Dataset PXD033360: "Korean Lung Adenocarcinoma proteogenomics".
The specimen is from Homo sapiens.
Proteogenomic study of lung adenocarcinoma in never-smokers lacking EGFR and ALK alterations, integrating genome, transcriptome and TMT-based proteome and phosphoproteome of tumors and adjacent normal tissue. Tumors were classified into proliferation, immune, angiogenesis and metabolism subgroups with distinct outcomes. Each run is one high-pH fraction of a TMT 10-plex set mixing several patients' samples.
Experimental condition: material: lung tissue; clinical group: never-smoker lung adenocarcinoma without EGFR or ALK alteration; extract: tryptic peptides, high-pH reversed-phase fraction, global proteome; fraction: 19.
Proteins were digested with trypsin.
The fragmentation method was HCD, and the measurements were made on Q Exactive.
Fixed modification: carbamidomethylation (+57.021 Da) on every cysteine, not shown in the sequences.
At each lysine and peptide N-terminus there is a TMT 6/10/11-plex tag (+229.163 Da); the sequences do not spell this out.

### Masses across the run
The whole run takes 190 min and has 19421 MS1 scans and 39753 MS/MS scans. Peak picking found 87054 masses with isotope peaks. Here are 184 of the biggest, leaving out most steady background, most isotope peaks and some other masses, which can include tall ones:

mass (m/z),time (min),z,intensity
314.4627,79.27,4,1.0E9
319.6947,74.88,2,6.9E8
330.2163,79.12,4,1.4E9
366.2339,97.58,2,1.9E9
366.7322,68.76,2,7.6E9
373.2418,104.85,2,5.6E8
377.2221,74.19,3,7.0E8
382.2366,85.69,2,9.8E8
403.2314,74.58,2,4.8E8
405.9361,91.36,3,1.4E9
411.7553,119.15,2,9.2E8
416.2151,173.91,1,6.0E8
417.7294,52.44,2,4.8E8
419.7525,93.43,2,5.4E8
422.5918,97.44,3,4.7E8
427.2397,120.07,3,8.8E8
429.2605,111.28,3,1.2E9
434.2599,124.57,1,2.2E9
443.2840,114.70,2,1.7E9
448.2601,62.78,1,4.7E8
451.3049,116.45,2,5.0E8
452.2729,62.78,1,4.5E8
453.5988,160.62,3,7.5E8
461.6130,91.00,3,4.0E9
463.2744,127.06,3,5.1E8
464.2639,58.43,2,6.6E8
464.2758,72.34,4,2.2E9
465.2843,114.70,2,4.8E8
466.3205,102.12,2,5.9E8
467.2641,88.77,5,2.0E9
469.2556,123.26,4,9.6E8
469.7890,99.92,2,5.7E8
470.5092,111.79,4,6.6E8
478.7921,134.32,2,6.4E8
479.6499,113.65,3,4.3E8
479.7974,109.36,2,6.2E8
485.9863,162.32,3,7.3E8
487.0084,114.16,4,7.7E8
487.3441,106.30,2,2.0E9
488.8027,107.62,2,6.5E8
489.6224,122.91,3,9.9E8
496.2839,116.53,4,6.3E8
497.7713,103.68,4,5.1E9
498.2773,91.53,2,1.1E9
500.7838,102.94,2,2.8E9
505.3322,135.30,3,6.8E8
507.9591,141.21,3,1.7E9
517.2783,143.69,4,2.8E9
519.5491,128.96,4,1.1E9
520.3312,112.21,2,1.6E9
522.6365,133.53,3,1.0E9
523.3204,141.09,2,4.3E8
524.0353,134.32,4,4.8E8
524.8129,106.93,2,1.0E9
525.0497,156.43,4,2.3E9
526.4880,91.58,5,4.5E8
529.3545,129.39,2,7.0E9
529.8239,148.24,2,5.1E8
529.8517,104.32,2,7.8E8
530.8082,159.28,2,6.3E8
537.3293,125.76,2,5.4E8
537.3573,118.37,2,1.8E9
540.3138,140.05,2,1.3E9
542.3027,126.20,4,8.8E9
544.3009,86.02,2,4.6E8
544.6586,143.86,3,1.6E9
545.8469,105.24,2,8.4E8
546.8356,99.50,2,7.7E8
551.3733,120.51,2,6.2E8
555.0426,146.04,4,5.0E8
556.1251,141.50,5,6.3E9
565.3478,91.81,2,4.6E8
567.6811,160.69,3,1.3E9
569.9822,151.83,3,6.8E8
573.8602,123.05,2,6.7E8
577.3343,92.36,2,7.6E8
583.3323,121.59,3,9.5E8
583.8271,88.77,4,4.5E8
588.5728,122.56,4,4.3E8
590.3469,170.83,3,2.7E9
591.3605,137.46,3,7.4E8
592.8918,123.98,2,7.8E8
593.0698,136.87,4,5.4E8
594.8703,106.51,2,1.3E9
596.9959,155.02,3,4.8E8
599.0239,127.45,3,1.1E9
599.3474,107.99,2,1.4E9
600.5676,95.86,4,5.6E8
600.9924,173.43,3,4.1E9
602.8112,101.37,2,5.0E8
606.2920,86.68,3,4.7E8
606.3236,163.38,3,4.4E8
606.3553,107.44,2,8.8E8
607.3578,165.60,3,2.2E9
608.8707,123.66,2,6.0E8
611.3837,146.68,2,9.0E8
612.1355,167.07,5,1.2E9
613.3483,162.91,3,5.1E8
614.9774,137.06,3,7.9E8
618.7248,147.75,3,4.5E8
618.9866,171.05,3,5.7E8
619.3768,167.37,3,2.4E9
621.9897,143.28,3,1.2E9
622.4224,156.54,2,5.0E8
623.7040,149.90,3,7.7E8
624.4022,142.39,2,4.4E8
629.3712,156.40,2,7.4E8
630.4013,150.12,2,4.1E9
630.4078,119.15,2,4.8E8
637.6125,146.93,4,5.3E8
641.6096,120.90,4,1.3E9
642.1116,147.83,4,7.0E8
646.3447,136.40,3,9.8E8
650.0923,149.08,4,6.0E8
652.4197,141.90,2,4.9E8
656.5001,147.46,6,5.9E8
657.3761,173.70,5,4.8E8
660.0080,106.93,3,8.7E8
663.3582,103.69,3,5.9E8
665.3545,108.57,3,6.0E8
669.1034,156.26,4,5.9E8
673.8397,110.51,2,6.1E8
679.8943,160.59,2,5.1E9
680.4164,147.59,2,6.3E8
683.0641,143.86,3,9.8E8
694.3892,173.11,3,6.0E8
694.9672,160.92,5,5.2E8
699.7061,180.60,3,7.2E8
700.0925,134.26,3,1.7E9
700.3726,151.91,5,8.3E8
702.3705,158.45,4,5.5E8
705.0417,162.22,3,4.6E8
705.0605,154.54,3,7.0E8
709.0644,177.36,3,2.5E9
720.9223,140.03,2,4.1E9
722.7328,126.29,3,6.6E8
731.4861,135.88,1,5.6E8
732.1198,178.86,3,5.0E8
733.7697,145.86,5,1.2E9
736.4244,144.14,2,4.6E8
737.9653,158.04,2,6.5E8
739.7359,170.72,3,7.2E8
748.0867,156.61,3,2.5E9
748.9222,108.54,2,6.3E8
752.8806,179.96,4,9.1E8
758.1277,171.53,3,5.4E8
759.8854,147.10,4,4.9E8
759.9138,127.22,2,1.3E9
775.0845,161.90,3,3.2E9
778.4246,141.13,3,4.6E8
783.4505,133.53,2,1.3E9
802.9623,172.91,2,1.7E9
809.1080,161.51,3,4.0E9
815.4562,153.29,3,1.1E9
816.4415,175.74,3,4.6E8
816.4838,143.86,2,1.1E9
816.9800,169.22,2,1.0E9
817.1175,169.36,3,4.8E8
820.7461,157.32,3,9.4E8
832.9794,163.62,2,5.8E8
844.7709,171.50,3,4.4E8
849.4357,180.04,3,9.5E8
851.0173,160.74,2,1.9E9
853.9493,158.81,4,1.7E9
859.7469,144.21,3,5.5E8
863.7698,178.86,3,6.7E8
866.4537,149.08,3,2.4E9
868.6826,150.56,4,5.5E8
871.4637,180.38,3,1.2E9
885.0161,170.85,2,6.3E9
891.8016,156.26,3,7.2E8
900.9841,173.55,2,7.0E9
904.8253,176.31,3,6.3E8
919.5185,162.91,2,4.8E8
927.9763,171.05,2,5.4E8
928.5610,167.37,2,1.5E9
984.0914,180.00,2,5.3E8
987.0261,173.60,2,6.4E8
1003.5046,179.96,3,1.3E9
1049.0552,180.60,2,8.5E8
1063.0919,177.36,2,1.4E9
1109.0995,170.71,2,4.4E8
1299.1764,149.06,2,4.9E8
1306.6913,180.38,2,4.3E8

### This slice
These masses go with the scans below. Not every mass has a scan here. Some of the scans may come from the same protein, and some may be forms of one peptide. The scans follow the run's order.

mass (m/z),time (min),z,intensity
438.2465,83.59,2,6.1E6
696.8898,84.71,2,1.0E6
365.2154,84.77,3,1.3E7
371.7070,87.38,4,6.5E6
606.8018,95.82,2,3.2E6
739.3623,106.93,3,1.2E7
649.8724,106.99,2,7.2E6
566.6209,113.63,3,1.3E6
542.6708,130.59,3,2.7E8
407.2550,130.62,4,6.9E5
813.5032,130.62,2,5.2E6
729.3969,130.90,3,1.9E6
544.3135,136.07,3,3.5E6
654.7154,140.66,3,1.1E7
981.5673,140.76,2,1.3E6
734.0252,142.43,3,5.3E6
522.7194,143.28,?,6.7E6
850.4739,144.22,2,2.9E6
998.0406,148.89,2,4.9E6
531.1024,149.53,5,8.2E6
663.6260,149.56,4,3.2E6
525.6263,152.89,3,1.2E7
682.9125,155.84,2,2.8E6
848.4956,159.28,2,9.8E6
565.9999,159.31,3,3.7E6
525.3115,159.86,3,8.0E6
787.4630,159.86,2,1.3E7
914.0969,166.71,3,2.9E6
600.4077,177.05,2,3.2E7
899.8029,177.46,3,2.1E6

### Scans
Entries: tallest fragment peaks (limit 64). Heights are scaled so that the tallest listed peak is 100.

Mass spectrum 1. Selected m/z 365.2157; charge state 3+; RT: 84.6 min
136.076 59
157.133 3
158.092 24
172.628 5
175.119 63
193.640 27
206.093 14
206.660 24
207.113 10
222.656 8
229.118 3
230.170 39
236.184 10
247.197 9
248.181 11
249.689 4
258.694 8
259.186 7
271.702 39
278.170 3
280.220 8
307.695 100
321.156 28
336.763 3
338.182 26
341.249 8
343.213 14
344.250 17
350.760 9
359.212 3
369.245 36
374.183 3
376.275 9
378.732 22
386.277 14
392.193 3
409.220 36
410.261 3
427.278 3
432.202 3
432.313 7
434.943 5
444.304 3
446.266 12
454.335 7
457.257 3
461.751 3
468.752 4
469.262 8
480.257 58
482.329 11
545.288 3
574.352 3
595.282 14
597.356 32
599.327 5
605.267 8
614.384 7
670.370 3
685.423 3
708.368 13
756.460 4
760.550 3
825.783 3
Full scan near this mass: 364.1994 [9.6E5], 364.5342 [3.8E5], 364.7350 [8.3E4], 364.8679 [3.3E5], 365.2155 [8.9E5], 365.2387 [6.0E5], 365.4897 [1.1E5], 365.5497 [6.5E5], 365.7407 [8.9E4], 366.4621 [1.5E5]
Sequences that fit:
* RLDAAYR [0.99]
Protein: YTH domain-containing family protein 3 (YTHDF3, Q7Z739) (or a close relative)
Identified fragments: Y immonium (136.076) | y1-NH3+ (158.092) | y1+ (175.119) | b1++ (193.640) | internal LD (229.118) | tag ion (230.170) | b3++ (307.695) | y2-NH3+ (321.156) | y2+ (338.182) | b4++ (343.213) | p-H2O+++ (359.212) | b5++ (378.732) | y3-NH3+ (392.193) | y3+ (409.220) | y4+ (480.257) | b2-NH3+ (482.329) | y5+ (595.282) | b3-NH3+ (597.356) | b3+ (614.384) | b4+ (685.423) | y6+ (708.368) | b5+ (756.460)

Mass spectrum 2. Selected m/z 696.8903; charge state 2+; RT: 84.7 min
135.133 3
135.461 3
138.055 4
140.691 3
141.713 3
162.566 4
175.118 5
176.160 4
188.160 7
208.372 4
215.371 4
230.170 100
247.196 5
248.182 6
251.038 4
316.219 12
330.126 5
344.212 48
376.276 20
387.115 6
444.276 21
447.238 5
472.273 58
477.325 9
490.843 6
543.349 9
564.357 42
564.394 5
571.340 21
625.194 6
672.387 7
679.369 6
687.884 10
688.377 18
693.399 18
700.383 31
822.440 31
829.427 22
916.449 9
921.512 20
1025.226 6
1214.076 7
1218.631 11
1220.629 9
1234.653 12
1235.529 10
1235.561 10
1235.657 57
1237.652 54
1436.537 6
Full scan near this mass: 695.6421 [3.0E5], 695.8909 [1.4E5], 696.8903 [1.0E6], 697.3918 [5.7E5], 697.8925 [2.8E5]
Sequences that fit:
* NQVEESTK [0.99]
Protein: Sarcolemmal membrane-associated protein (SLMAP, Q14BN4)
Identified fragments: tag ion (230.170) | a1+ (316.219) | b1+ (344.212) | y1+ (376.276) | a2+ (444.276) | b2+ (472.273) | y2+ (477.325) | a3+ (543.349) | y3+ (564.357) | b3+ (571.340) | a4+ (672.387) | p-H2O++ (687.884) | p-NH3++ (688.377) | y4+ (693.399) | b4+ (700.383) | y5+ (822.440) | b5+ (829.427) | b6+ (916.449) | y6+ (921.512)

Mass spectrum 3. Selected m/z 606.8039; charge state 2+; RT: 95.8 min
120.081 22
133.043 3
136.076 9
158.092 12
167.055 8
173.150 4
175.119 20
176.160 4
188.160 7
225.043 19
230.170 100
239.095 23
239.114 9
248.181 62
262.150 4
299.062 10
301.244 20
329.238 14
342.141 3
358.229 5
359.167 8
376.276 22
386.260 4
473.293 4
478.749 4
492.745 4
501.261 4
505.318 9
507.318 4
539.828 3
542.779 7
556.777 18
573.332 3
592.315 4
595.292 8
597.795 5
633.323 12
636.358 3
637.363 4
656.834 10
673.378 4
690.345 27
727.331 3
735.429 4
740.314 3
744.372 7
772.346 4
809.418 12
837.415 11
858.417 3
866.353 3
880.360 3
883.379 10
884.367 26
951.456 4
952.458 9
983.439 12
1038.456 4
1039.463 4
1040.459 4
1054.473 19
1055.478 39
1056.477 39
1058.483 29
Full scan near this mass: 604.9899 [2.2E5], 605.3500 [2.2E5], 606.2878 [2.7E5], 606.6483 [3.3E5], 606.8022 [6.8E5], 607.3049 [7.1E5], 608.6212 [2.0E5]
Sequences that fit:
* VGSCGFNSR [0.99]
Protein: Long-chain fatty acid transport protein 1 (SLC27A1, Q6PCB7)
Identified fragments: F immonium (120.081) | C(cam) immonium (133.043) | y1-NH3+ (158.092) | y1+ (175.119) | tag ion (230.170) | y2+ (262.150) | a1+ (301.244) | b1+ (329.238) | y3-NH3+ (359.167) | b2+ (386.260) | b3+ (473.293) | p-H2O++ (597.795) | b4+ (633.323) | b5+ (690.345) | y6+ (740.314) | a6+ (809.418) | b6+ (837.415) | y8-H2O+ (866.353) | y8+ (884.367) | b7+ (951.456)
Another precursor seems to contribute: QVDGDNSHVEMK [z=3] - y1+ (376.276) | y2+ (507.318) | y3+ (636.358) | y4+ (735.429) | b5+ (744.372) | b6+ (858.417)

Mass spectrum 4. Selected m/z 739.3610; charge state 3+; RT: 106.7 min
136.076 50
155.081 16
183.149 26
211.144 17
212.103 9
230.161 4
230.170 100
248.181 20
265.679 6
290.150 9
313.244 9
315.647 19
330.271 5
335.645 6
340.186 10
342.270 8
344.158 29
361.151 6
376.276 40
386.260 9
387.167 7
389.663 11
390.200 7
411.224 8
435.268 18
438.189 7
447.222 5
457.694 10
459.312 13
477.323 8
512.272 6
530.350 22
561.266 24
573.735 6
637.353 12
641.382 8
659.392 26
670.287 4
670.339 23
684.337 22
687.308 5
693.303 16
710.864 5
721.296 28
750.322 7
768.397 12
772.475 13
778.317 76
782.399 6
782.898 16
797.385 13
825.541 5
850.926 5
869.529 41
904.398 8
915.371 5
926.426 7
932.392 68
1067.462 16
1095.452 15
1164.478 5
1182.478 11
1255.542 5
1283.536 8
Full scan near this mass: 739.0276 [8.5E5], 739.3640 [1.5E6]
Sequences that fit:
* CGNCGPGYSTPLEAM(ox)K [0.90]
Protein: Methanethiol oxidase (SELENBP1, Q13228)
Identified fragments: Y immonium (136.076) | internal GPG (212.103) | tag ion (230.170) | internal PLE (340.186) | y1+ (376.276) | b1+ (390.200) | internal PLEA (411.224) | b2+ (447.222) | y2-CH4SO+ (459.312) | y3-CH4SO+ (530.350) | b3+ (561.266) | y4-CH4SO+ (659.392) | a4+ (693.303) | y11-H2O++ (710.864) | b4+ (721.296) | a5+ (750.322) | y5-CH4SO+ (772.475) | b5+ (778.317) | y6-CH4SO+ (869.529) | a7+ (904.398) | b7-NH3+ (915.371) | b7+ (932.392) | a8+ (1067.462) | b8+ (1095.452) | b9-H2O+ (1164.478) | b9+ (1182.478) | a10+ (1255.542) | b10+ (1283.536)

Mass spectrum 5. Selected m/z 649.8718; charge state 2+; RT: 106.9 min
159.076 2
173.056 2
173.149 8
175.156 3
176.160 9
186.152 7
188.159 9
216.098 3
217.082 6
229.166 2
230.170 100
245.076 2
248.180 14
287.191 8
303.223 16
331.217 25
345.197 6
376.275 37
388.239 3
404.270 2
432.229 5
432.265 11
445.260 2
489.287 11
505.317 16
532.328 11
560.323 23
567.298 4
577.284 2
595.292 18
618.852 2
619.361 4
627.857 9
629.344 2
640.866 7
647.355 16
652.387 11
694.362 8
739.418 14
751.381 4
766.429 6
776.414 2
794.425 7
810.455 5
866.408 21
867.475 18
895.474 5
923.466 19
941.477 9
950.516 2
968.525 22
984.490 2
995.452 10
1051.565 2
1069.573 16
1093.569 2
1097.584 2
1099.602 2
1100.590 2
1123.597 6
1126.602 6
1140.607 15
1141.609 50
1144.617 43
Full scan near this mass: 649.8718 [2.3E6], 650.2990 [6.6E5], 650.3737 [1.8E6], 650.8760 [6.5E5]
Sequences that fit:
* TTGASFEK [0.99]
Protein: Secretory carrier-associated membrane protein 1 (SCAMP1, O15126)
Identified fragments: internal GAS (216.098) | tag ion (230.170) | a1+ (303.223) | b1+ (331.217) | y1+ (376.275) | a2+ (404.270) | b2+ (432.265) | b3+ (489.287) | y2+ (505.317) | a4+ (532.328) | b4+ (560.323) | a5+ (619.361) | b5-H2O+ (629.344) | p-H2O++ (640.866) | b5+ (647.355) | y3+ (652.387) | y4+ (739.418) | a6+ (766.429) | b6-H2O+ (776.414) | b6+ (794.425) | y5+ (810.455) | y6+ (867.475) | a7+ (895.474) | b7+ (923.466) | y7-H2O+ (950.516) | y7+ (968.525)

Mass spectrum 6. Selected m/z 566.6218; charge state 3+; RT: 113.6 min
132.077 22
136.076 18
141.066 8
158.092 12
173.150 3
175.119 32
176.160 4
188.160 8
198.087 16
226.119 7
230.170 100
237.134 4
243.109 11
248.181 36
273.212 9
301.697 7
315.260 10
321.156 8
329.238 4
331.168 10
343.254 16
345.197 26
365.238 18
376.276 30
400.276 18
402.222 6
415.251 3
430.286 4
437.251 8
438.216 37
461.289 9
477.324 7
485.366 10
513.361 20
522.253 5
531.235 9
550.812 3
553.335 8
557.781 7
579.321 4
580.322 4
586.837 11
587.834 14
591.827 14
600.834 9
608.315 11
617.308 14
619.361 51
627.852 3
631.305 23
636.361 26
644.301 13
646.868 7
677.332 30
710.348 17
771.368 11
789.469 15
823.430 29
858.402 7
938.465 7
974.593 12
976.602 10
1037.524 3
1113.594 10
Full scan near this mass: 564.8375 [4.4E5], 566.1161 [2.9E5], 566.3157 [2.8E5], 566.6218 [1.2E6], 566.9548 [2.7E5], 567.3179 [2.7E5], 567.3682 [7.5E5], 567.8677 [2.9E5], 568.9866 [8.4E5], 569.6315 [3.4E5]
Sequences that fit:
* DCRVDLGSEVYR [0.99]
Protein: PDZ and LIM domain protein 4 (PDLIM4, P50479)
Identified fragments: Y immonium (136.076) | y1-NH3+ (158.092) | y1+ (175.119) | tag ion (230.170) | y2-NH3+ (321.156) | b3++ (331.168) | b1+ (345.197) | y3+ (437.251) | b5++ (438.216) | internal CRVD (531.235) | b8-H2O++ (557.781) | b9++ (631.305) | b3-NH3+ (644.301) | y11++ (677.332) | y6+ (710.348) | y7+ (823.430) | b5-NH3+ (858.402) | y8+ (938.465) | y9+ (1037.524)

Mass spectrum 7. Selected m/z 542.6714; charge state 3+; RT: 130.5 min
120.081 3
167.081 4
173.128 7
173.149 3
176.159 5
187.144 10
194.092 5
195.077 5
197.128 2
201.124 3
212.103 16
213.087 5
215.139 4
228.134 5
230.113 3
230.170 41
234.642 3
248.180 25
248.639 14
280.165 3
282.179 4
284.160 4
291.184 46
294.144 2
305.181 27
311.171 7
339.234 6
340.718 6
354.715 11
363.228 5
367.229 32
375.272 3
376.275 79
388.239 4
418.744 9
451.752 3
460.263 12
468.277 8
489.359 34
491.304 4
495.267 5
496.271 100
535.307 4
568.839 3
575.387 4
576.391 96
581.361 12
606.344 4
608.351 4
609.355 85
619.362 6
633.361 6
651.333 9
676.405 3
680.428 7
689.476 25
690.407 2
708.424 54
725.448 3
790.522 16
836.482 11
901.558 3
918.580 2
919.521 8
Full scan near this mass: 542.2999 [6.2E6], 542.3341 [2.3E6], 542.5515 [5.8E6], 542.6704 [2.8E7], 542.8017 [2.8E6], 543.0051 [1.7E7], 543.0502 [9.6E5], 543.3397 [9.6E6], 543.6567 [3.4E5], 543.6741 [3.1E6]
Sequences that fit:
* HEIVQTLSLK [0.99]
Protein: Methanethiol oxidase (SELENBP1, Q13228)
Identified fragments: internal LS-CO (173.128) | internal TL-CO (187.144) | internal TL-H2O (197.128) | internal LS (201.124) | internal QT-H2O (212.103) | internal TL (215.139) | internal VQ (228.134) | internal QT (230.113) | tag ion (230.170) | b2++ (248.639) | b3++ (305.181) | a1+ (339.234) | b4++ (354.715) | b1+ (367.229) | y1+ (376.275) | b5++ (418.744) | b6-H2O++ (460.263) | a2+ (468.277) | y2+ (489.359) | b2+ (496.271) | y3+ (576.391) | a3+ (581.361) | b3+ (609.355) | a4+ (680.428) | y4+ (689.476) | b4-H2O+ (690.407) | b4+ (708.424) | y5+ (790.522) | b5+ (836.482) | y6-NH3+ (901.558) | y6+ (918.580) | b6-H2O+ (919.521)

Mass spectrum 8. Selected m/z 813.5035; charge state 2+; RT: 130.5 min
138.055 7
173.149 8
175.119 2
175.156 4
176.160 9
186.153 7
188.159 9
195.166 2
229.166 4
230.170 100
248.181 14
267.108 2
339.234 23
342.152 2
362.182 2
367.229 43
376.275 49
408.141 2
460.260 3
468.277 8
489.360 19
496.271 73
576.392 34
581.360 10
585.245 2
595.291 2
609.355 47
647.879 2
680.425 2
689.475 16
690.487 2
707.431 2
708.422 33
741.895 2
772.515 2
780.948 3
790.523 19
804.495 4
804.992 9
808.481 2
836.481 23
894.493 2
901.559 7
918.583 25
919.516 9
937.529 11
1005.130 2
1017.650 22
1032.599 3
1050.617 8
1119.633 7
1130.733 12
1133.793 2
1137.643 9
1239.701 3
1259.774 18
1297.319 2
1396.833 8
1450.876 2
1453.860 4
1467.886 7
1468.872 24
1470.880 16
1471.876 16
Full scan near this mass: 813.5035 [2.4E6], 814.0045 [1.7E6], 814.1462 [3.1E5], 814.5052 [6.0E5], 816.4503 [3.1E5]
Same neutral mass as scan 7, in a different charge state and at about the same time. The peaks in common include that scan's b4+, b5+, y1+, y2+, y3+, y4+, y5+ and y6+.
Sequences that fit:
* HEIVQTLSLK [0.99]
Protein: Methanethiol oxidase (SELENBP1, Q13228)
Identified fragments: tag ion (230.170) | a1+ (339.234) | b1+ (367.229) | y1+ (376.275) | b6-H2O++ (460.260) | a2+ (468.277) | y2+ (489.360) | b2+ (496.271) | y3+ (576.392) | a3+ (581.360) | b3+ (609.355) | a4+ (680.425) | y4+ (689.475) | b4+ (708.422) | y5-H2O+ (772.515) | y5+ (790.523) | p-H2O++ (804.495) | p-NH3++ (804.992) | a5+ (808.481) | b5+ (836.481) | y6-NH3+ (901.559) | y6+ (918.583) | b6-H2O+ (919.516) | b6+ (937.529) | y7+ (1017.650) | b7-H2O+ (1032.599) | b7+ (1050.617) | b8-H2O+ (1119.633) | y8+ (1130.733) | b8+ (1137.643) | y9+ (1259.774)

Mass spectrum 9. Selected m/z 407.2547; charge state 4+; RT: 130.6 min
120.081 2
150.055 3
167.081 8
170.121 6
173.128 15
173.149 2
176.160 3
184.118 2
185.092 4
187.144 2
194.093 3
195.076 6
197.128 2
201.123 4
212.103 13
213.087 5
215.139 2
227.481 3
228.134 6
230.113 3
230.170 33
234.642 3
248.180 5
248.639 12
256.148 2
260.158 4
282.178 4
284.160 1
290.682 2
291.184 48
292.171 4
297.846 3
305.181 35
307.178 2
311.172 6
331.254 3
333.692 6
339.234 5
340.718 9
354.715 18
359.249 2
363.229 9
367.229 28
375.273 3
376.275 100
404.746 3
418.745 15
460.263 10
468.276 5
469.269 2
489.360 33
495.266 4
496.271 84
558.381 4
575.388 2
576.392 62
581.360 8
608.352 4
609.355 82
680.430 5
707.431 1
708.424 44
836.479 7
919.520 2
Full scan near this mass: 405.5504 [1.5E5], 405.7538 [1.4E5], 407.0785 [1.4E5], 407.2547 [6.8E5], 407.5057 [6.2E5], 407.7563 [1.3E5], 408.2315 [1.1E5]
Same neutral mass as scan 7, in a different charge state and at about the same time. The peaks in common include scan 7's b3++, b4+, b4++, b5+, b5++, y1+, y2+ and y3+.
Sequences that fit:
* HEIVQTLSLK [0.99]
Protein: Methanethiol oxidase (SELENBP1, Q13228)
Identified fragments: internal LS-CO (173.128) | b1++ (184.118) | internal TL-CO (187.144) | internal TL-H2O (197.128) | internal LS (201.123) | internal QT-H2O (212.103) | internal TL (215.139) | internal VQ (228.134) | internal QT (230.113) | tag ion (230.170) | b2++ (248.639) | b3++ (305.181) | a1+ (339.234) | b4++ (354.715) | y1-NH3+ (359.249) | b1+ (367.229) | y1+ (376.275) | b5++ (418.745) | b6-H2O++ (460.263) | a2+ (468.276) | b6++ (469.269) | y2+ (489.360) | b2+ (496.271) | y3-H2O+ (558.381) | y3+ (576.392) | a3+ (581.360) | b3+ (609.355) | a4+ (680.430) | b4+ (708.424) | b5+ (836.479) | b6-H2O+ (919.520)

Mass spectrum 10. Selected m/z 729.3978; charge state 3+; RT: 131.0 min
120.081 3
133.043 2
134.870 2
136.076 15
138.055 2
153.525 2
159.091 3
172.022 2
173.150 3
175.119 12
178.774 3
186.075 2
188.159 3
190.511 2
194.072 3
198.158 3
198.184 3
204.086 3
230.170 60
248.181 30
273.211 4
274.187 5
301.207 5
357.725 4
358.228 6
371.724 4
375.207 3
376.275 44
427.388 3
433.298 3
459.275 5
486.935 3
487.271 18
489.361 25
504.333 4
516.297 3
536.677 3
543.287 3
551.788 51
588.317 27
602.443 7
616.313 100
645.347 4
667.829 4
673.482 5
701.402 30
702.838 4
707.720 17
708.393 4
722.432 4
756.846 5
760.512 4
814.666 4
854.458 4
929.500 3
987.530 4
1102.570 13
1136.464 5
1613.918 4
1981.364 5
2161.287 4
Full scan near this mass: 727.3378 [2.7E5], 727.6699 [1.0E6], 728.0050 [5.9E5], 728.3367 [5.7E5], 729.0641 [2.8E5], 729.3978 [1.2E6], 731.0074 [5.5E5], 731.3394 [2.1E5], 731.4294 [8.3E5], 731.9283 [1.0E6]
Sequences that fit:
* RNLEASSDYCSALLK at M+1 [0.99]
Protein: Guanylate-binding protein 5 (GBP5, Q96PP8)
Identified fragments: C(cam) immonium (133.043) | Y immonium (136.076) | tag ion (230.170) | b4++ (371.724) | y1+ (376.275) | y2+ (489.361) | b8++ (551.788) | y3+ (602.443) | y4+ (673.482) | b11++ (756.846) | y5+ (760.512) | b8+ (1102.570)

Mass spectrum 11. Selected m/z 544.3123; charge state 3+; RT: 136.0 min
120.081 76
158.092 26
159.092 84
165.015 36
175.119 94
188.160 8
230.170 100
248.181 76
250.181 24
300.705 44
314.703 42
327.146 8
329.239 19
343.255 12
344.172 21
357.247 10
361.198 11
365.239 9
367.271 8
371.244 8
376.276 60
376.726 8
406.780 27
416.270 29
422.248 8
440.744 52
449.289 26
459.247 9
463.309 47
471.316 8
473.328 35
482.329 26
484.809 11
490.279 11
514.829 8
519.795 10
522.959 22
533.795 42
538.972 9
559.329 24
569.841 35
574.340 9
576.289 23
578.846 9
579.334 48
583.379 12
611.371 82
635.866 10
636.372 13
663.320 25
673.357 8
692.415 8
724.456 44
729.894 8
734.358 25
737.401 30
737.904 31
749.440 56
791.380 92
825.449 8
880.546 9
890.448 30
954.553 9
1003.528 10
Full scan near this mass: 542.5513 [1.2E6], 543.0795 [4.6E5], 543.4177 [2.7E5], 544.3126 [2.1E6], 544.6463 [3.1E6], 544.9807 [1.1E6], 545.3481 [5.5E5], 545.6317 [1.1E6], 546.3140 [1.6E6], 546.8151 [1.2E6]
Sequences that fit:
* LREIVGASTNWR [0.99]
Protein: Acyl-coenzyme A thioesterase 9, mitochondrial (ACOT9, Q9Y305)
Identified fragments: y1-NH3+ (158.092) | W immonium (159.092) | y1+ (175.119) | tag ion (230.170) | b2++ (250.181) | b3++ (314.703) | b1+ (343.255) | y2-NH3+ (344.172) | y2+ (361.198) | b4++ (371.244) | b6++ (449.289) | b2-NH3+ (482.329) | b7++ (484.809) | b9-H2O++ (569.841) | y4+ (576.289) | b9++ (578.846) | b3-NH3+ (611.371) | b10++ (635.866) | b10++ isotope (636.372) | y5+ (663.320) | b4-NH3+ (724.456) | y6+ (734.358) | y7+ (791.380) | b6-NH3+ (880.546) | y8+ (890.448) | y9+ (1003.528)

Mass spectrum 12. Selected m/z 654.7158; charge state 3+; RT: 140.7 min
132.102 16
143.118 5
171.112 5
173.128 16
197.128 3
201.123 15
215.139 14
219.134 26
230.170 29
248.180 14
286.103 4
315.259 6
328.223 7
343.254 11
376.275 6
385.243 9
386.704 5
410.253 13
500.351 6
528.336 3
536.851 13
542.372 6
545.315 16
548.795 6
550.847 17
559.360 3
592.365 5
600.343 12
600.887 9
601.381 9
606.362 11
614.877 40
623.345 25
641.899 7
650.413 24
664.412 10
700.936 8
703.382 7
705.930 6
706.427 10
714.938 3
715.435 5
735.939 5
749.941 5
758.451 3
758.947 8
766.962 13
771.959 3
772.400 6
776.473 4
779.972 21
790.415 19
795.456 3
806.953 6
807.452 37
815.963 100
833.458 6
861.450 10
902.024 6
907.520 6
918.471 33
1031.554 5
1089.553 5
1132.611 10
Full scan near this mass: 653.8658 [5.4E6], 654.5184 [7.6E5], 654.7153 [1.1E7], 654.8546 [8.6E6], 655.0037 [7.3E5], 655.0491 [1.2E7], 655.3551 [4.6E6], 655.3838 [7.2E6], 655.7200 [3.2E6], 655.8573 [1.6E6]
Sequences that fit:
* RRPPGPPLQVTSDLSL [0.98]
Protein: Isoform 2 of Formin-like protein 1 (FMNL1, O95466-2)
Identified fragments: y1+ (132.102) | y2-H2O+ (201.123) | y2+ (219.134) | tag ion (230.170) | b2+ (542.372) | b8++ (550.847) | b9-NH3++ (606.362) | b9++ (614.877) | b10++ (664.412) | b11-H2O++ (705.930) | b11-NH3++ (706.427) | b11++ (714.938) | b12-NH3++ (749.941) | b12++ (758.451) | b5-NH3+ (776.473) | b13-H2O++ (806.953) | b13-NH3++ (807.452) | b13++ (815.963)

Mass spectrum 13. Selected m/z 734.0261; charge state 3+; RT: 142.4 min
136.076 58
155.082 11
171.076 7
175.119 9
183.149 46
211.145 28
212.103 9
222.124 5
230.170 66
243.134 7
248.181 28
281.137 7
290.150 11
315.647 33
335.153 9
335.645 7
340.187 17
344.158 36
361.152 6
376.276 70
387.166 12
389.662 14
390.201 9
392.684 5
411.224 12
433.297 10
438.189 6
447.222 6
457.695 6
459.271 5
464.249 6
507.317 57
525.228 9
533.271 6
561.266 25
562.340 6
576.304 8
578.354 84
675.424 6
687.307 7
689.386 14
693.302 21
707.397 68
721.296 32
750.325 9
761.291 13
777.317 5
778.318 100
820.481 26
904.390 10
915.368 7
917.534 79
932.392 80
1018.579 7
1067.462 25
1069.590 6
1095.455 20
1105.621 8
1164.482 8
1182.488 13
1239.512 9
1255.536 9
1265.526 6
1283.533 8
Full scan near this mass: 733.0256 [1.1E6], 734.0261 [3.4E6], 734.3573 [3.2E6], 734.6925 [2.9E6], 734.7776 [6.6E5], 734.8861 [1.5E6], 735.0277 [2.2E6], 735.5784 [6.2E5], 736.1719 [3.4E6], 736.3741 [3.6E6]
Against scan 4, the neutral mass is about 16.00 Da lighter. Shared peaks include that scan's b3+, b4+, b5+, b7+, b8+, b9+, b10+ and y1+.
Sequences that fit:
* CGNCGPGYSTPLEAMK [0.99]
Protein: Methanethiol oxidase (SELENBP1, Q13228)
Identified fragments: Y immonium (136.076) | internal GP (155.082) | internal PL-CO (183.149) | internal PL (211.145) | internal GPG (212.103) | tag ion (230.170) | internal LE (243.134) | internal PLE (340.187) | y1+ (376.276) | b1+ (390.201) | internal PLEA (411.224) | b2+ (447.222) | y6++ (459.271) | y2+ (507.317) | a3+ (533.271) | b3+ (561.266) | y3+ (578.354) | y4-H2O+ (689.386) | a4+ (693.302) | y4+ (707.397) | b4+ (721.296) | a5+ (750.325) | b5-NH3+ (761.291) | b5+ (778.318) | y5+ (820.481) | b7-NH3+ (915.368) | y6+ (917.534) | b7+ (932.392) | y7+ (1018.579) | a8+ (1067.462) | b8+ (1095.455) | y8+ (1105.621) | b9-H2O+ (1164.482) | b9+ (1182.488) | a10+ (1255.536) | b10-H2O+ (1265.526) | b10+ (1283.533)

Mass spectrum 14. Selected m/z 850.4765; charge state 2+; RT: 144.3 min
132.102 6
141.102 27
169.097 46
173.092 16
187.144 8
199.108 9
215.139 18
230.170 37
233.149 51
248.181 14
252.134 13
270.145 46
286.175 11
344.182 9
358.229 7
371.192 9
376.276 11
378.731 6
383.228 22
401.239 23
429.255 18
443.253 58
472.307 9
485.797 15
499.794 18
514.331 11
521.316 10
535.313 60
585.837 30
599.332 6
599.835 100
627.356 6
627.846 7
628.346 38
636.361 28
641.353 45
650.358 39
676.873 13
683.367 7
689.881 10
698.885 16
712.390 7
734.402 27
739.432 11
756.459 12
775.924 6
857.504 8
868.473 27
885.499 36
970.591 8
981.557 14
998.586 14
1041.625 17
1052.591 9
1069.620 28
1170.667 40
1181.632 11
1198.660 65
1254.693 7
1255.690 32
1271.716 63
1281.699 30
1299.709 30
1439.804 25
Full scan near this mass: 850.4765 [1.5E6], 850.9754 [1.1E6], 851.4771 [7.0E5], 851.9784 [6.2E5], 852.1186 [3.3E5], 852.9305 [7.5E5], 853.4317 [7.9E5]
Sequences that fit:
* QRLEEIAETPATI [0.99]
Protein: Ras association domain-containing protein 2 (RASSF2, P50749)
Identified fragments: y1+ (132.102) | internal PA-CO (141.102) | internal PA (169.097) | internal AT (173.092) | internal TP (199.108) | y2-H2O+ (215.139) | tag ion (230.170) | y2+ (233.149) | internal TPA-H2O (252.134) | internal TPA (270.145) | y3-H2O+ (286.175) | b1+ (358.229) | internal TPAT (371.192) | y4-H2O+ (383.228) | y4+ (401.239) | b6++ (499.794) | b2+ (514.331) | b7++ (535.313) | b8++ (599.835) | b9-H2O++ (641.353) | b9++ (650.358) | b10-H2O++ (689.881) | b10++ (698.885) | b11++ (734.402) | b4-NH3+ (739.432) | b4+ (756.459) | b12-H2O++ (775.924) | a5+ (857.504) | b5-NH3+ (868.473) | b5+ (885.499) | a6+ (970.591) | b6-NH3+ (981.557) | b6+ (998.586) | a7+ (1041.625) | b7-NH3+ (1052.591) | b7+ (1069.620) | a8+ (1170.667) | b8-NH3+ (1181.632) | b8+ (1198.660) | a9+ (1271.716) | b9-H2O+ (1281.699) | b9+ (1299.709)

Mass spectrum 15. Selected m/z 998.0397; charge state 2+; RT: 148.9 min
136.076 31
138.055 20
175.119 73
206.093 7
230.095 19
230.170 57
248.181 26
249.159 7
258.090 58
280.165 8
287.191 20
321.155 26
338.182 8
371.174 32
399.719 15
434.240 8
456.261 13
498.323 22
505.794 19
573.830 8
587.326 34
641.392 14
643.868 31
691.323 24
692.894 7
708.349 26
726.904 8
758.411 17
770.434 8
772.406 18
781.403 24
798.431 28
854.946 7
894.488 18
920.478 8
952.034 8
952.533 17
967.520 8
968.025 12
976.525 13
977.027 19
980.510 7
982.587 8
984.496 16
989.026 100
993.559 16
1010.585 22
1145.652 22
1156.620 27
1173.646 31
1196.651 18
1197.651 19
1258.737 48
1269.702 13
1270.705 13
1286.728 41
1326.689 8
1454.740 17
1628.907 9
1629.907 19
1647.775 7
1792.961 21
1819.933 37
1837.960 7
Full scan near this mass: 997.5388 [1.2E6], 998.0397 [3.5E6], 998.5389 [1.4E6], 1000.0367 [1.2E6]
Sequences that fit:
* GPREEIVYLPCIYR at M+1 [0.99]
Protein: Methanethiol oxidase (SELENBP1, Q13228)
Identified fragments: Y immonium (136.076) | y1+ (175.119) | internal PC-CO (230.095) | tag ion (230.170) | internal PC (258.090) | b1+ (287.191) | y2-NH3+ (321.155) | y2+ (338.182) | internal LPC (371.174) | y3-NH3+ (434.240) | b7++ (505.794) | b8++ (587.326) | b9++ (643.868) | y5-NH3+ (691.323) | y5+ (708.349) | a5+ (770.434) | b11++ (772.406) | b5-NH3+ (781.403) | b5+ (798.431) | b6-NH3+ (894.488) | a7+ (982.587) | y7+ (984.496) | p-NH3++ (989.026) | b7-NH3+ (993.559) | b7+ (1010.585) | a8+ (1145.652) | b8-NH3+ (1156.620) | b8+ (1173.646) | y9+ (1196.651) | y9+ isotope (1197.651) | a9+ (1258.737) | b9-NH3+ (1269.702) | b9-NH3+ isotope (1270.705) | b9+ (1286.728) | y11+ (1454.740)

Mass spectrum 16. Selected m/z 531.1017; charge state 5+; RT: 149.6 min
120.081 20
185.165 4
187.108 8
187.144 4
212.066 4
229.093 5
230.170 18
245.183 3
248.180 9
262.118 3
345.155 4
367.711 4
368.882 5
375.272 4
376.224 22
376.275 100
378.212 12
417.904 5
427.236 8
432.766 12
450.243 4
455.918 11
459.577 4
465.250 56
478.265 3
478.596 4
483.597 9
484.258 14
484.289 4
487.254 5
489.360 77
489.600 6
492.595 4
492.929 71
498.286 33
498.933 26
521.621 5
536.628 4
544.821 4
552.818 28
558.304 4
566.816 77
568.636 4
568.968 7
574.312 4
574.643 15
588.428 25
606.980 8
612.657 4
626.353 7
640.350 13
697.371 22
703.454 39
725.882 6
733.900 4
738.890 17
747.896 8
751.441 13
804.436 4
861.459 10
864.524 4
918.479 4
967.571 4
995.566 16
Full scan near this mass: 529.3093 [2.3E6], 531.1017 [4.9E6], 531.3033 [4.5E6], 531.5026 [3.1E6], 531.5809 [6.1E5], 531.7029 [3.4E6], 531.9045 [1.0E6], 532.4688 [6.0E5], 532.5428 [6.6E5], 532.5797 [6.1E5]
Sequences that fit:
* RLHDLMHFNTLNNIDVIK [0.99]
Protein: Cytosolic phospholipase A2 (PLA2G4A, P47712)
Identified fragments: F immonium (120.081) | internal NN (229.093) | tag ion (230.170) | y2++ (245.183) | internal FN (262.118) | b4-NH3++ (367.711) | b4++ (376.224) | y1+ (376.275) | b7+++ (378.212) | b8+++ (427.236) | b5++ (432.766) | b9+++ (465.250) | y2+ (489.360) | b6++ (498.286) | b10+++ (498.933) | b11+++ (536.628) | b7-NH3++ (558.304) | b7++ (566.816) | b12+++ (574.643) | y3+ (588.428) | b13+++ (612.657) | b8++ (640.350) | b9++ (697.371) | y4+ (703.454) | b10-H2O++ (738.890) | b10++ (747.896) | b4+ (751.441) | b11++ (804.436) | b12++ (861.459) | b5+ (864.524) | b13++ (918.479) | a6+ (967.571) | b6+ (995.566)

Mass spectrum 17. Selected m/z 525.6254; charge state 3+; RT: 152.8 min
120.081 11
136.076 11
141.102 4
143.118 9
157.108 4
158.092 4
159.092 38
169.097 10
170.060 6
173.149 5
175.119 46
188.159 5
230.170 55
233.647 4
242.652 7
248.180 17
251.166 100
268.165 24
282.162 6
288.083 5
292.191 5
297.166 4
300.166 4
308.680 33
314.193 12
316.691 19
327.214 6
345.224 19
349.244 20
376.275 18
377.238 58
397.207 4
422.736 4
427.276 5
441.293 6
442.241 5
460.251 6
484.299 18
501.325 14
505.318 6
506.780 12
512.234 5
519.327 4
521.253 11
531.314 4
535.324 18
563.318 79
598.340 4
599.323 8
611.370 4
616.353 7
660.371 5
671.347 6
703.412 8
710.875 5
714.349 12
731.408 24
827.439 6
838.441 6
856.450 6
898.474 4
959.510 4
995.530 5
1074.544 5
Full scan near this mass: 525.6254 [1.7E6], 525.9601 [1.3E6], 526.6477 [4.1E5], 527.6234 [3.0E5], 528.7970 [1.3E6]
Sequences that fit:
* FWPAIDDGLRR [0.99]
Protein: 5'-3' exonuclease PLD3 (PLD3, Q8IV08)
Identified fragments: F immonium (120.081) | internal PA-CO (141.102) | y1-H2O+ (157.108) | y1-NH3+ (158.092) | W immonium (159.092) | internal PA (169.097) | y1+ (175.119) | tag ion (230.170) | y4-NH3++ (242.652) | y4++ (251.166) | internal DDG (288.083) | y5-NH3++ (300.166) | y5++ (308.680) | y2-NH3+ (314.193) | internal GLR (327.214) | a1+ (349.244) | b1+ (377.238) | internal PAID (397.207) | y7++ (422.736) | y3-NH3+ (427.276) | internal DGLR (442.241) | y4-NH3+ (484.299) | y4+ (501.325) | y9++ (506.780) | internal PAIDD (512.234) | a2+ (535.324) | b2+ (563.318) | y5-H2O+ (598.340) | y5-NH3+ (599.323) | y5+ (616.353) | b3+ (660.371) | a4+ (703.412) | y6-NH3+ (714.349) | b4+ (731.408) | y7-NH3+ (827.439) | y8-NH3+ (898.474) | b6+ (959.510) | y9-NH3+ (995.530) | b7+ (1074.544)

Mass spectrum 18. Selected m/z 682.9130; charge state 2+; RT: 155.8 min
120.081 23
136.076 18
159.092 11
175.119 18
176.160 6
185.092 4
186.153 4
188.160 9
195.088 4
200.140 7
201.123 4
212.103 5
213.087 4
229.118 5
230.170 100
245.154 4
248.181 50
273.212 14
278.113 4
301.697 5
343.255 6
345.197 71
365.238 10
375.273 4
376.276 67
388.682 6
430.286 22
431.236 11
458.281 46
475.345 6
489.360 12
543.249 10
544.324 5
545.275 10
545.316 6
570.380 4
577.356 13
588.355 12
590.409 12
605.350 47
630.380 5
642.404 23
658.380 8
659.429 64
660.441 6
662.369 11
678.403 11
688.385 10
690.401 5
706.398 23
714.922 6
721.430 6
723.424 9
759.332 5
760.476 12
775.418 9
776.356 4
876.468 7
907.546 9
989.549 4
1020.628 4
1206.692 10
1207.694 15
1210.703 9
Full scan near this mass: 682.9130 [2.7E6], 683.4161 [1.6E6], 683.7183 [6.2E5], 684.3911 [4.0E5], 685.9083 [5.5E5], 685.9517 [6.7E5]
Sequences that fit:
* DIFAEALK [0.40]
* something else [0.60]
Protein: Cilia- and flagella-associated protein HOATZ (HOATZ, Q6PI97), if the peptide is right
Identified fragments: F immonium (120.081) | tag ion (230.170) | b1+ (345.197) | y1+ (376.276) | a2+ (430.286) | b2+ (458.281) | y2+ (489.360) | a3+ (577.356) | b3+ (605.350) | b4-H2O+ (658.380) | y5+ (760.476) | b6+ (876.468) | y6+ (907.546) | b7+ (989.549) | y7+ (1020.628)

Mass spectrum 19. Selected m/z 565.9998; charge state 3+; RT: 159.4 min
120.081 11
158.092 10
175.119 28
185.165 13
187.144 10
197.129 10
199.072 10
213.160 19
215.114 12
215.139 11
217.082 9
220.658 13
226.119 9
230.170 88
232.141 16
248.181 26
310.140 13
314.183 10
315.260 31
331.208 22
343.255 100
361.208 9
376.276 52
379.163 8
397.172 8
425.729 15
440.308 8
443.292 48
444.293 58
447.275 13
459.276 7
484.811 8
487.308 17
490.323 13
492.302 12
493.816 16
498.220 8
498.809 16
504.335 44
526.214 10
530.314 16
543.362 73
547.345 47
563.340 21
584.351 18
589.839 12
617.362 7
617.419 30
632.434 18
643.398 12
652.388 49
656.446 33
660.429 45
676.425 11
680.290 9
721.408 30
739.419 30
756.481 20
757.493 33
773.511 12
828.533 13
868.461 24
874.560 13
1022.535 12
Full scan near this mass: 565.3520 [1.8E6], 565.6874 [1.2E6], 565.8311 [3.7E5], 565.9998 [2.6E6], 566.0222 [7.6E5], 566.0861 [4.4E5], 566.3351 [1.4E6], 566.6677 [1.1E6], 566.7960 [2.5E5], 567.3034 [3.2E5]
Sequences that fit:
* IPPDSEATLVLVGR [0.99]
Protein: Band 3 anion transport protein (SLC4A1, P02730)
Identified fragments: y1-NH3+ (158.092) | y1+ (175.119) | internal LV-CO (185.165) | internal TL-CO (187.144) | internal TL-H2O (197.129) | internal SE-H2O (199.072) | internal LV (213.160) | y2-NH3+ (215.114) | internal TL (215.139) | internal SE (217.082) | tag ion (230.170) | y2+ (232.141) | internal PPD (310.140) | y3-NH3+ (314.183) | a1+ (315.260) | y3+ (331.208) | b1+ (343.255) | internal PPDS (397.172) | b2+ (440.308) | y4+ (444.293) | internal PPDSE (526.214) | y5+ (543.362) | b4+ (652.388) | y6+ (656.446) | b5-H2O+ (721.408) | b5+ (739.419) | y7+ (757.493) | y8+ (828.533) | b6+ (868.461) | b8-H2O+ (1022.535)

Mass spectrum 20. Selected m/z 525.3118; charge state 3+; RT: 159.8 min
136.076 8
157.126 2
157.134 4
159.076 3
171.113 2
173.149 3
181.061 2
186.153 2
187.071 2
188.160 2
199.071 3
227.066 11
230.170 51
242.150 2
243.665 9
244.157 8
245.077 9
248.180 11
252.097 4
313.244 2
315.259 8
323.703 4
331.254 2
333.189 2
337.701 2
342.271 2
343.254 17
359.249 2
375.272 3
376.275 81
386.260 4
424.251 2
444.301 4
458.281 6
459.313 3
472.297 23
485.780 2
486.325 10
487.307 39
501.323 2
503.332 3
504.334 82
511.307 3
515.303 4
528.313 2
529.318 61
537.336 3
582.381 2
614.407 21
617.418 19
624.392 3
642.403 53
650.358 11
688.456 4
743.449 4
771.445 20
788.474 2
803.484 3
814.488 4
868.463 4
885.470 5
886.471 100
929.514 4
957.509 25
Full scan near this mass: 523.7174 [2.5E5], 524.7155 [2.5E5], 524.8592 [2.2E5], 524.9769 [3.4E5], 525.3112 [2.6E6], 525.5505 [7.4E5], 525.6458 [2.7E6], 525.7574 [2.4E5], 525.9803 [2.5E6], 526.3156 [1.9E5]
Sequences that fit:
* LEGLEDALQK [0.99]
Protein: Keratin, type II cytoskeletal 6A (KRT6A, P02538) (or a close relative), a common contaminant
Identified fragments: internal EG-CO (159.076) | internal GL (171.113) | internal EG (187.071) | internal ED-H2O (227.066) | tag ion (230.170) | internal LQ (242.150) | y2-NH3++ (244.157) | internal ED (245.077) | a1+ (315.259) | b1+ (343.254) | y1-NH3+ (359.249) | y1+ (376.275) | a2+ (444.301) | b2+ (472.297) | y2-H2O+ (486.325) | y2-NH3+ (487.307) | a3+ (501.323) | y2+ (504.334) | b3-H2O+ (511.307) | b3+ (529.318) | a4+ (614.407) | y3+ (617.418) | b4-H2O+ (624.392) | b4+ (642.403) | y4+ (688.456) | a5+ (743.449) | b5+ (771.445) | y5+ (803.484) | b6-H2O+ (868.463) | b6+ (886.471) | a7+ (929.514) | b7+ (957.509)

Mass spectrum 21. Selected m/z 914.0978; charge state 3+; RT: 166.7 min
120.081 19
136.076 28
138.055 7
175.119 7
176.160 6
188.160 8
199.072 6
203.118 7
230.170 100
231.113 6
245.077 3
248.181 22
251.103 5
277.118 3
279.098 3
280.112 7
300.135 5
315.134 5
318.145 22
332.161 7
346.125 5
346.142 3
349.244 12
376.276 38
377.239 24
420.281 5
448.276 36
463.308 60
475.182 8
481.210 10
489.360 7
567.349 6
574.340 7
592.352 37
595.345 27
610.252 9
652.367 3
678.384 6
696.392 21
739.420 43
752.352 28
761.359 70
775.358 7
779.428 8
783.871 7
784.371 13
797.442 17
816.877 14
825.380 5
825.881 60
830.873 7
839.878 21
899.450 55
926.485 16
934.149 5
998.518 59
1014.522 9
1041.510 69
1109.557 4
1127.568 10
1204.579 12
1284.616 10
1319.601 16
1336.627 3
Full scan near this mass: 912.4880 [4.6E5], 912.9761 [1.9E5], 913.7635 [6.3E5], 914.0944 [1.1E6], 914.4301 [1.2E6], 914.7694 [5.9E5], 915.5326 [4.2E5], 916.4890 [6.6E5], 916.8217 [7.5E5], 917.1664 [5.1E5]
Sequences that fit:
* FAFTTEDYDM(ox)FEVCFESK [0.90]
Protein: Transmembrane emp24 domain-containing protein 10 (TMED10, P49755)
Identified fragments: F immonium (120.081) | Y immonium (136.076) | tag ion (230.170) | internal ED (245.077) | internal DY-CO (251.103) | internal FE (277.118) | internal DY (279.098) | internal TED (346.125) | a1+ (349.244) | y1+ (376.276) | b1+ (377.239) | a2+ (420.281) | b2+ (448.276) | y2+ (463.308) | a3+ (567.349) | y3-H2O+ (574.340) | y3+ (592.352) | b3+ (595.345) | b4-H2O+ (678.384) | b4+ (696.392) | y4+ (739.420) | b5-H2O+ (779.428) | b5+ (797.442) | y5+ (899.450) | b6+ (926.485) | y6+ (998.518) | b7+ (1041.510) | y7-H2O+ (1109.557) | y7+ (1127.568) | b8+ (1204.579) | b9+ (1319.601)

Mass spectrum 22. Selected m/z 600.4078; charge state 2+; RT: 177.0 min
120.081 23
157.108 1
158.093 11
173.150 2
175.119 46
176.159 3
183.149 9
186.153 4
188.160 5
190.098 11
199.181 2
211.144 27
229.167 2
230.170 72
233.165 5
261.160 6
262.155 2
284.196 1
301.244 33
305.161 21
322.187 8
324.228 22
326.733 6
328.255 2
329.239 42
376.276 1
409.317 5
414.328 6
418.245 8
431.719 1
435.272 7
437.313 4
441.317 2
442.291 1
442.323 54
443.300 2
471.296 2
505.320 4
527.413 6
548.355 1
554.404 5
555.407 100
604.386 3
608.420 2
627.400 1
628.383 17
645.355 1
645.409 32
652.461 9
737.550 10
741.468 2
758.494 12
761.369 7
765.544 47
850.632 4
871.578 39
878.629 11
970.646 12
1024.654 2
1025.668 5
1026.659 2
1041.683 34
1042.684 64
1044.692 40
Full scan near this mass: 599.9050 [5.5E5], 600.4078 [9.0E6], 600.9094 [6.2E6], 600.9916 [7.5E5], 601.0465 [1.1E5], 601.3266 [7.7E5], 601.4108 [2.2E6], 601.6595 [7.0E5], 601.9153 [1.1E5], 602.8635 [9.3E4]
Sequences that fit:
* VLLPLIFR [0.99]
Protein: Band 3 anion transport protein (SLC4A1, P02730)
Identified fragments: F immonium (120.081) | y1-H2O+ (157.108) | y1-NH3+ (158.093) | y1+ (175.119) | internal LP-CO (183.149) | internal LP (211.144) | tag ion (230.170) | internal IF-CO (233.165) | internal IF (261.160) | a1+ (301.244) | y2-NH3+ (305.161) | y2+ (322.187) | internal LLP (324.228) | b1+ (329.239) | a2+ (414.328) | y3-NH3+ (418.245) | y3+ (435.272) | internal LLPL (437.313) | b2+ (442.323) | internal PLIF (471.296) | a3+ (527.413) | y4+ (548.355) | b3+ (555.407) | y5-NH3+ (628.383) | y5+ (645.409) | b4+ (652.461) | a5+ (737.550) | y6-NH3+ (741.468) | y6+ (758.494) | b5+ (765.544) | a6+ (850.632) | y7+ (871.578) | b6+ (878.629)

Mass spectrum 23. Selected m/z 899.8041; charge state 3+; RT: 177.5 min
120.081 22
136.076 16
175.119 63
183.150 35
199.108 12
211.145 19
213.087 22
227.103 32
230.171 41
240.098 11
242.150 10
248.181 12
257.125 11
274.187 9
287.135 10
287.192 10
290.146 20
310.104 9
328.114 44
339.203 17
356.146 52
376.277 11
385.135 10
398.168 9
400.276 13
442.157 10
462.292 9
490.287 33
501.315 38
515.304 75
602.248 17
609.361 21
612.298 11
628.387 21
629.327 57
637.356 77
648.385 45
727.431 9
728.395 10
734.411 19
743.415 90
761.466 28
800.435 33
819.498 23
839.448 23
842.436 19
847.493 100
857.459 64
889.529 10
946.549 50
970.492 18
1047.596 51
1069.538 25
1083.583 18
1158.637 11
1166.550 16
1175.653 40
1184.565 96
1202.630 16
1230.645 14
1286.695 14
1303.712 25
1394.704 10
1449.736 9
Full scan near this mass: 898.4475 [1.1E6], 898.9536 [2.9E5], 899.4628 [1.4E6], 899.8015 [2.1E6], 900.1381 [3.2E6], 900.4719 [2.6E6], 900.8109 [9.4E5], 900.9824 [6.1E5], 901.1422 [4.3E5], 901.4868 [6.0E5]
Sequences that fit:
* GLDLN(deam)GGPDDPLQQTGQLFGGLVR [0.99]
Protein: Band 3 anion transport protein (SLC4A1, P02730)
Identified fragments: F immonium (120.081) | y1+ (175.119) | internal PL-CO (183.150) | internal PL (211.145) | internal PD (213.087) | tag ion (230.171) | internal LQ (242.150) | internal QQ (257.125) | y2+ (274.187) | internal QTG (287.135) | b1+ (287.192) | internal PDD (328.114) | internal PLQ (339.203) | internal GPDD (385.135) | b2+ (400.276) | y5+ (501.315) | b3+ (515.304) | b4+ (628.387) | y6+ (648.385) | b5+ (743.415) | y7+ (761.466) | b6+ (800.435) | b7-H2O+ (839.448) | b7+ (857.459) | y8+ (889.529) | y9+ (946.549) | y10+ (1047.596) | b9+ (1069.538) | y11-NH3+ (1158.637) | b10-H2O+ (1166.550) | y11+ (1175.653) | b10+ (1184.565) | y12-NH3+ (1286.695) | y12+ (1303.712) | b12+ (1394.704)

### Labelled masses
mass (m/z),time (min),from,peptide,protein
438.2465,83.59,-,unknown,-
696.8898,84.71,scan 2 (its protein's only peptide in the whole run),NQVEESTK,SLMAP (rests on one peptide)
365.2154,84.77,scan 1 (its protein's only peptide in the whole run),RLDAAYR,YTHDF3 (or a close relative) (rests on one peptide)
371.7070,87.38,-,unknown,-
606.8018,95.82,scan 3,VGSCGFNSR,SLC27A1
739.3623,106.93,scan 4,CGNCGPGYSTPLEAM(ox)K,SELENBP1
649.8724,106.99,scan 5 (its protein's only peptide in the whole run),TTGASFEK,SCAMP1 (rests on one peptide)
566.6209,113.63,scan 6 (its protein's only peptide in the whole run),DCRVDLGSEVYR,PDLIM4 (rests on one peptide)
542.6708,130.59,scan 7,HEIVQTLSLK,SELENBP1
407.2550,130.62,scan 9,HEIVQTLSLK,SELENBP1
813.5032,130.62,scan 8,HEIVQTLSLK,SELENBP1
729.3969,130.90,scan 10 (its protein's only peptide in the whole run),RNLEASSDYCSALLK at M+1,GBP5 (rests on one peptide)
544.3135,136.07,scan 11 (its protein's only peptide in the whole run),LREIVGASTNWR,ACOT9 (rests on one peptide)
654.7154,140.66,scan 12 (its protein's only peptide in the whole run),RRPPGPPLQVTSDLSL,FMNL1 (rests on one peptide)
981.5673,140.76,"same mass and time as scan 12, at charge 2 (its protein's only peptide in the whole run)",RRPPGPPLQVTSDLSL,FMNL1 (rests on one peptide)
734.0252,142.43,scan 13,CGNCGPGYSTPLEAMK,SELENBP1
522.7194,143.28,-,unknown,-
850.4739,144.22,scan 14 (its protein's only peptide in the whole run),QRLEEIAETPATI,RASSF2 (rests on one peptide)
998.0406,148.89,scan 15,GPREEIVYLPCIYR at M+1,SELENBP1
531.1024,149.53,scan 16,RLHDLMHFNTLNNIDVIK,PLA2G4A
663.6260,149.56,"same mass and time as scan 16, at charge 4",RLHDLMHFNTLNNIDVIK,PLA2G4A
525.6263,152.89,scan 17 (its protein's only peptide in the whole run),FWPAIDDGLRR,PLD3 (rests on one peptide)
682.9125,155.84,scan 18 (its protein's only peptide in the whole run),DIFAEALK (only a guess),"HOATZ, if the peptide is right (rests on one peptide)"
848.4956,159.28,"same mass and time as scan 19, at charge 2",IPPDSEATLVLVGR,SLC4A1
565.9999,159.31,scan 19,IPPDSEATLVLVGR,SLC4A1
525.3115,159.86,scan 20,LEGLEDALQK,"KRT6A (or a close relative), a contaminant"
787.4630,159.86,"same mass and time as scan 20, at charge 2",LEGLEDALQK,"KRT6A (or a close relative), a contaminant"
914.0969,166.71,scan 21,FAFTTEDYDM(ox)FEVCFESK,TMED10
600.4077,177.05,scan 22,VLLPLIFR,SLC4A1
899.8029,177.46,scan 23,GLDLN(deam)GGPDDPLQQTGQLFGGLVR,SLC4A1

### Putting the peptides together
- Scans 4, 7, 8, 9, 13 and 15: 3 peptides of Methanethiol oxidase (SELENBP1, Q13228). These scans cover residues 5-34 and 236-245 of its 472 residues.
- Scans 19, 22 and 23: 3 peptides of Band 3 anion transport protein (SLC4A1, P02730). These scans cover residues 220-233, 361-384 and 872-879 of its 911 residues.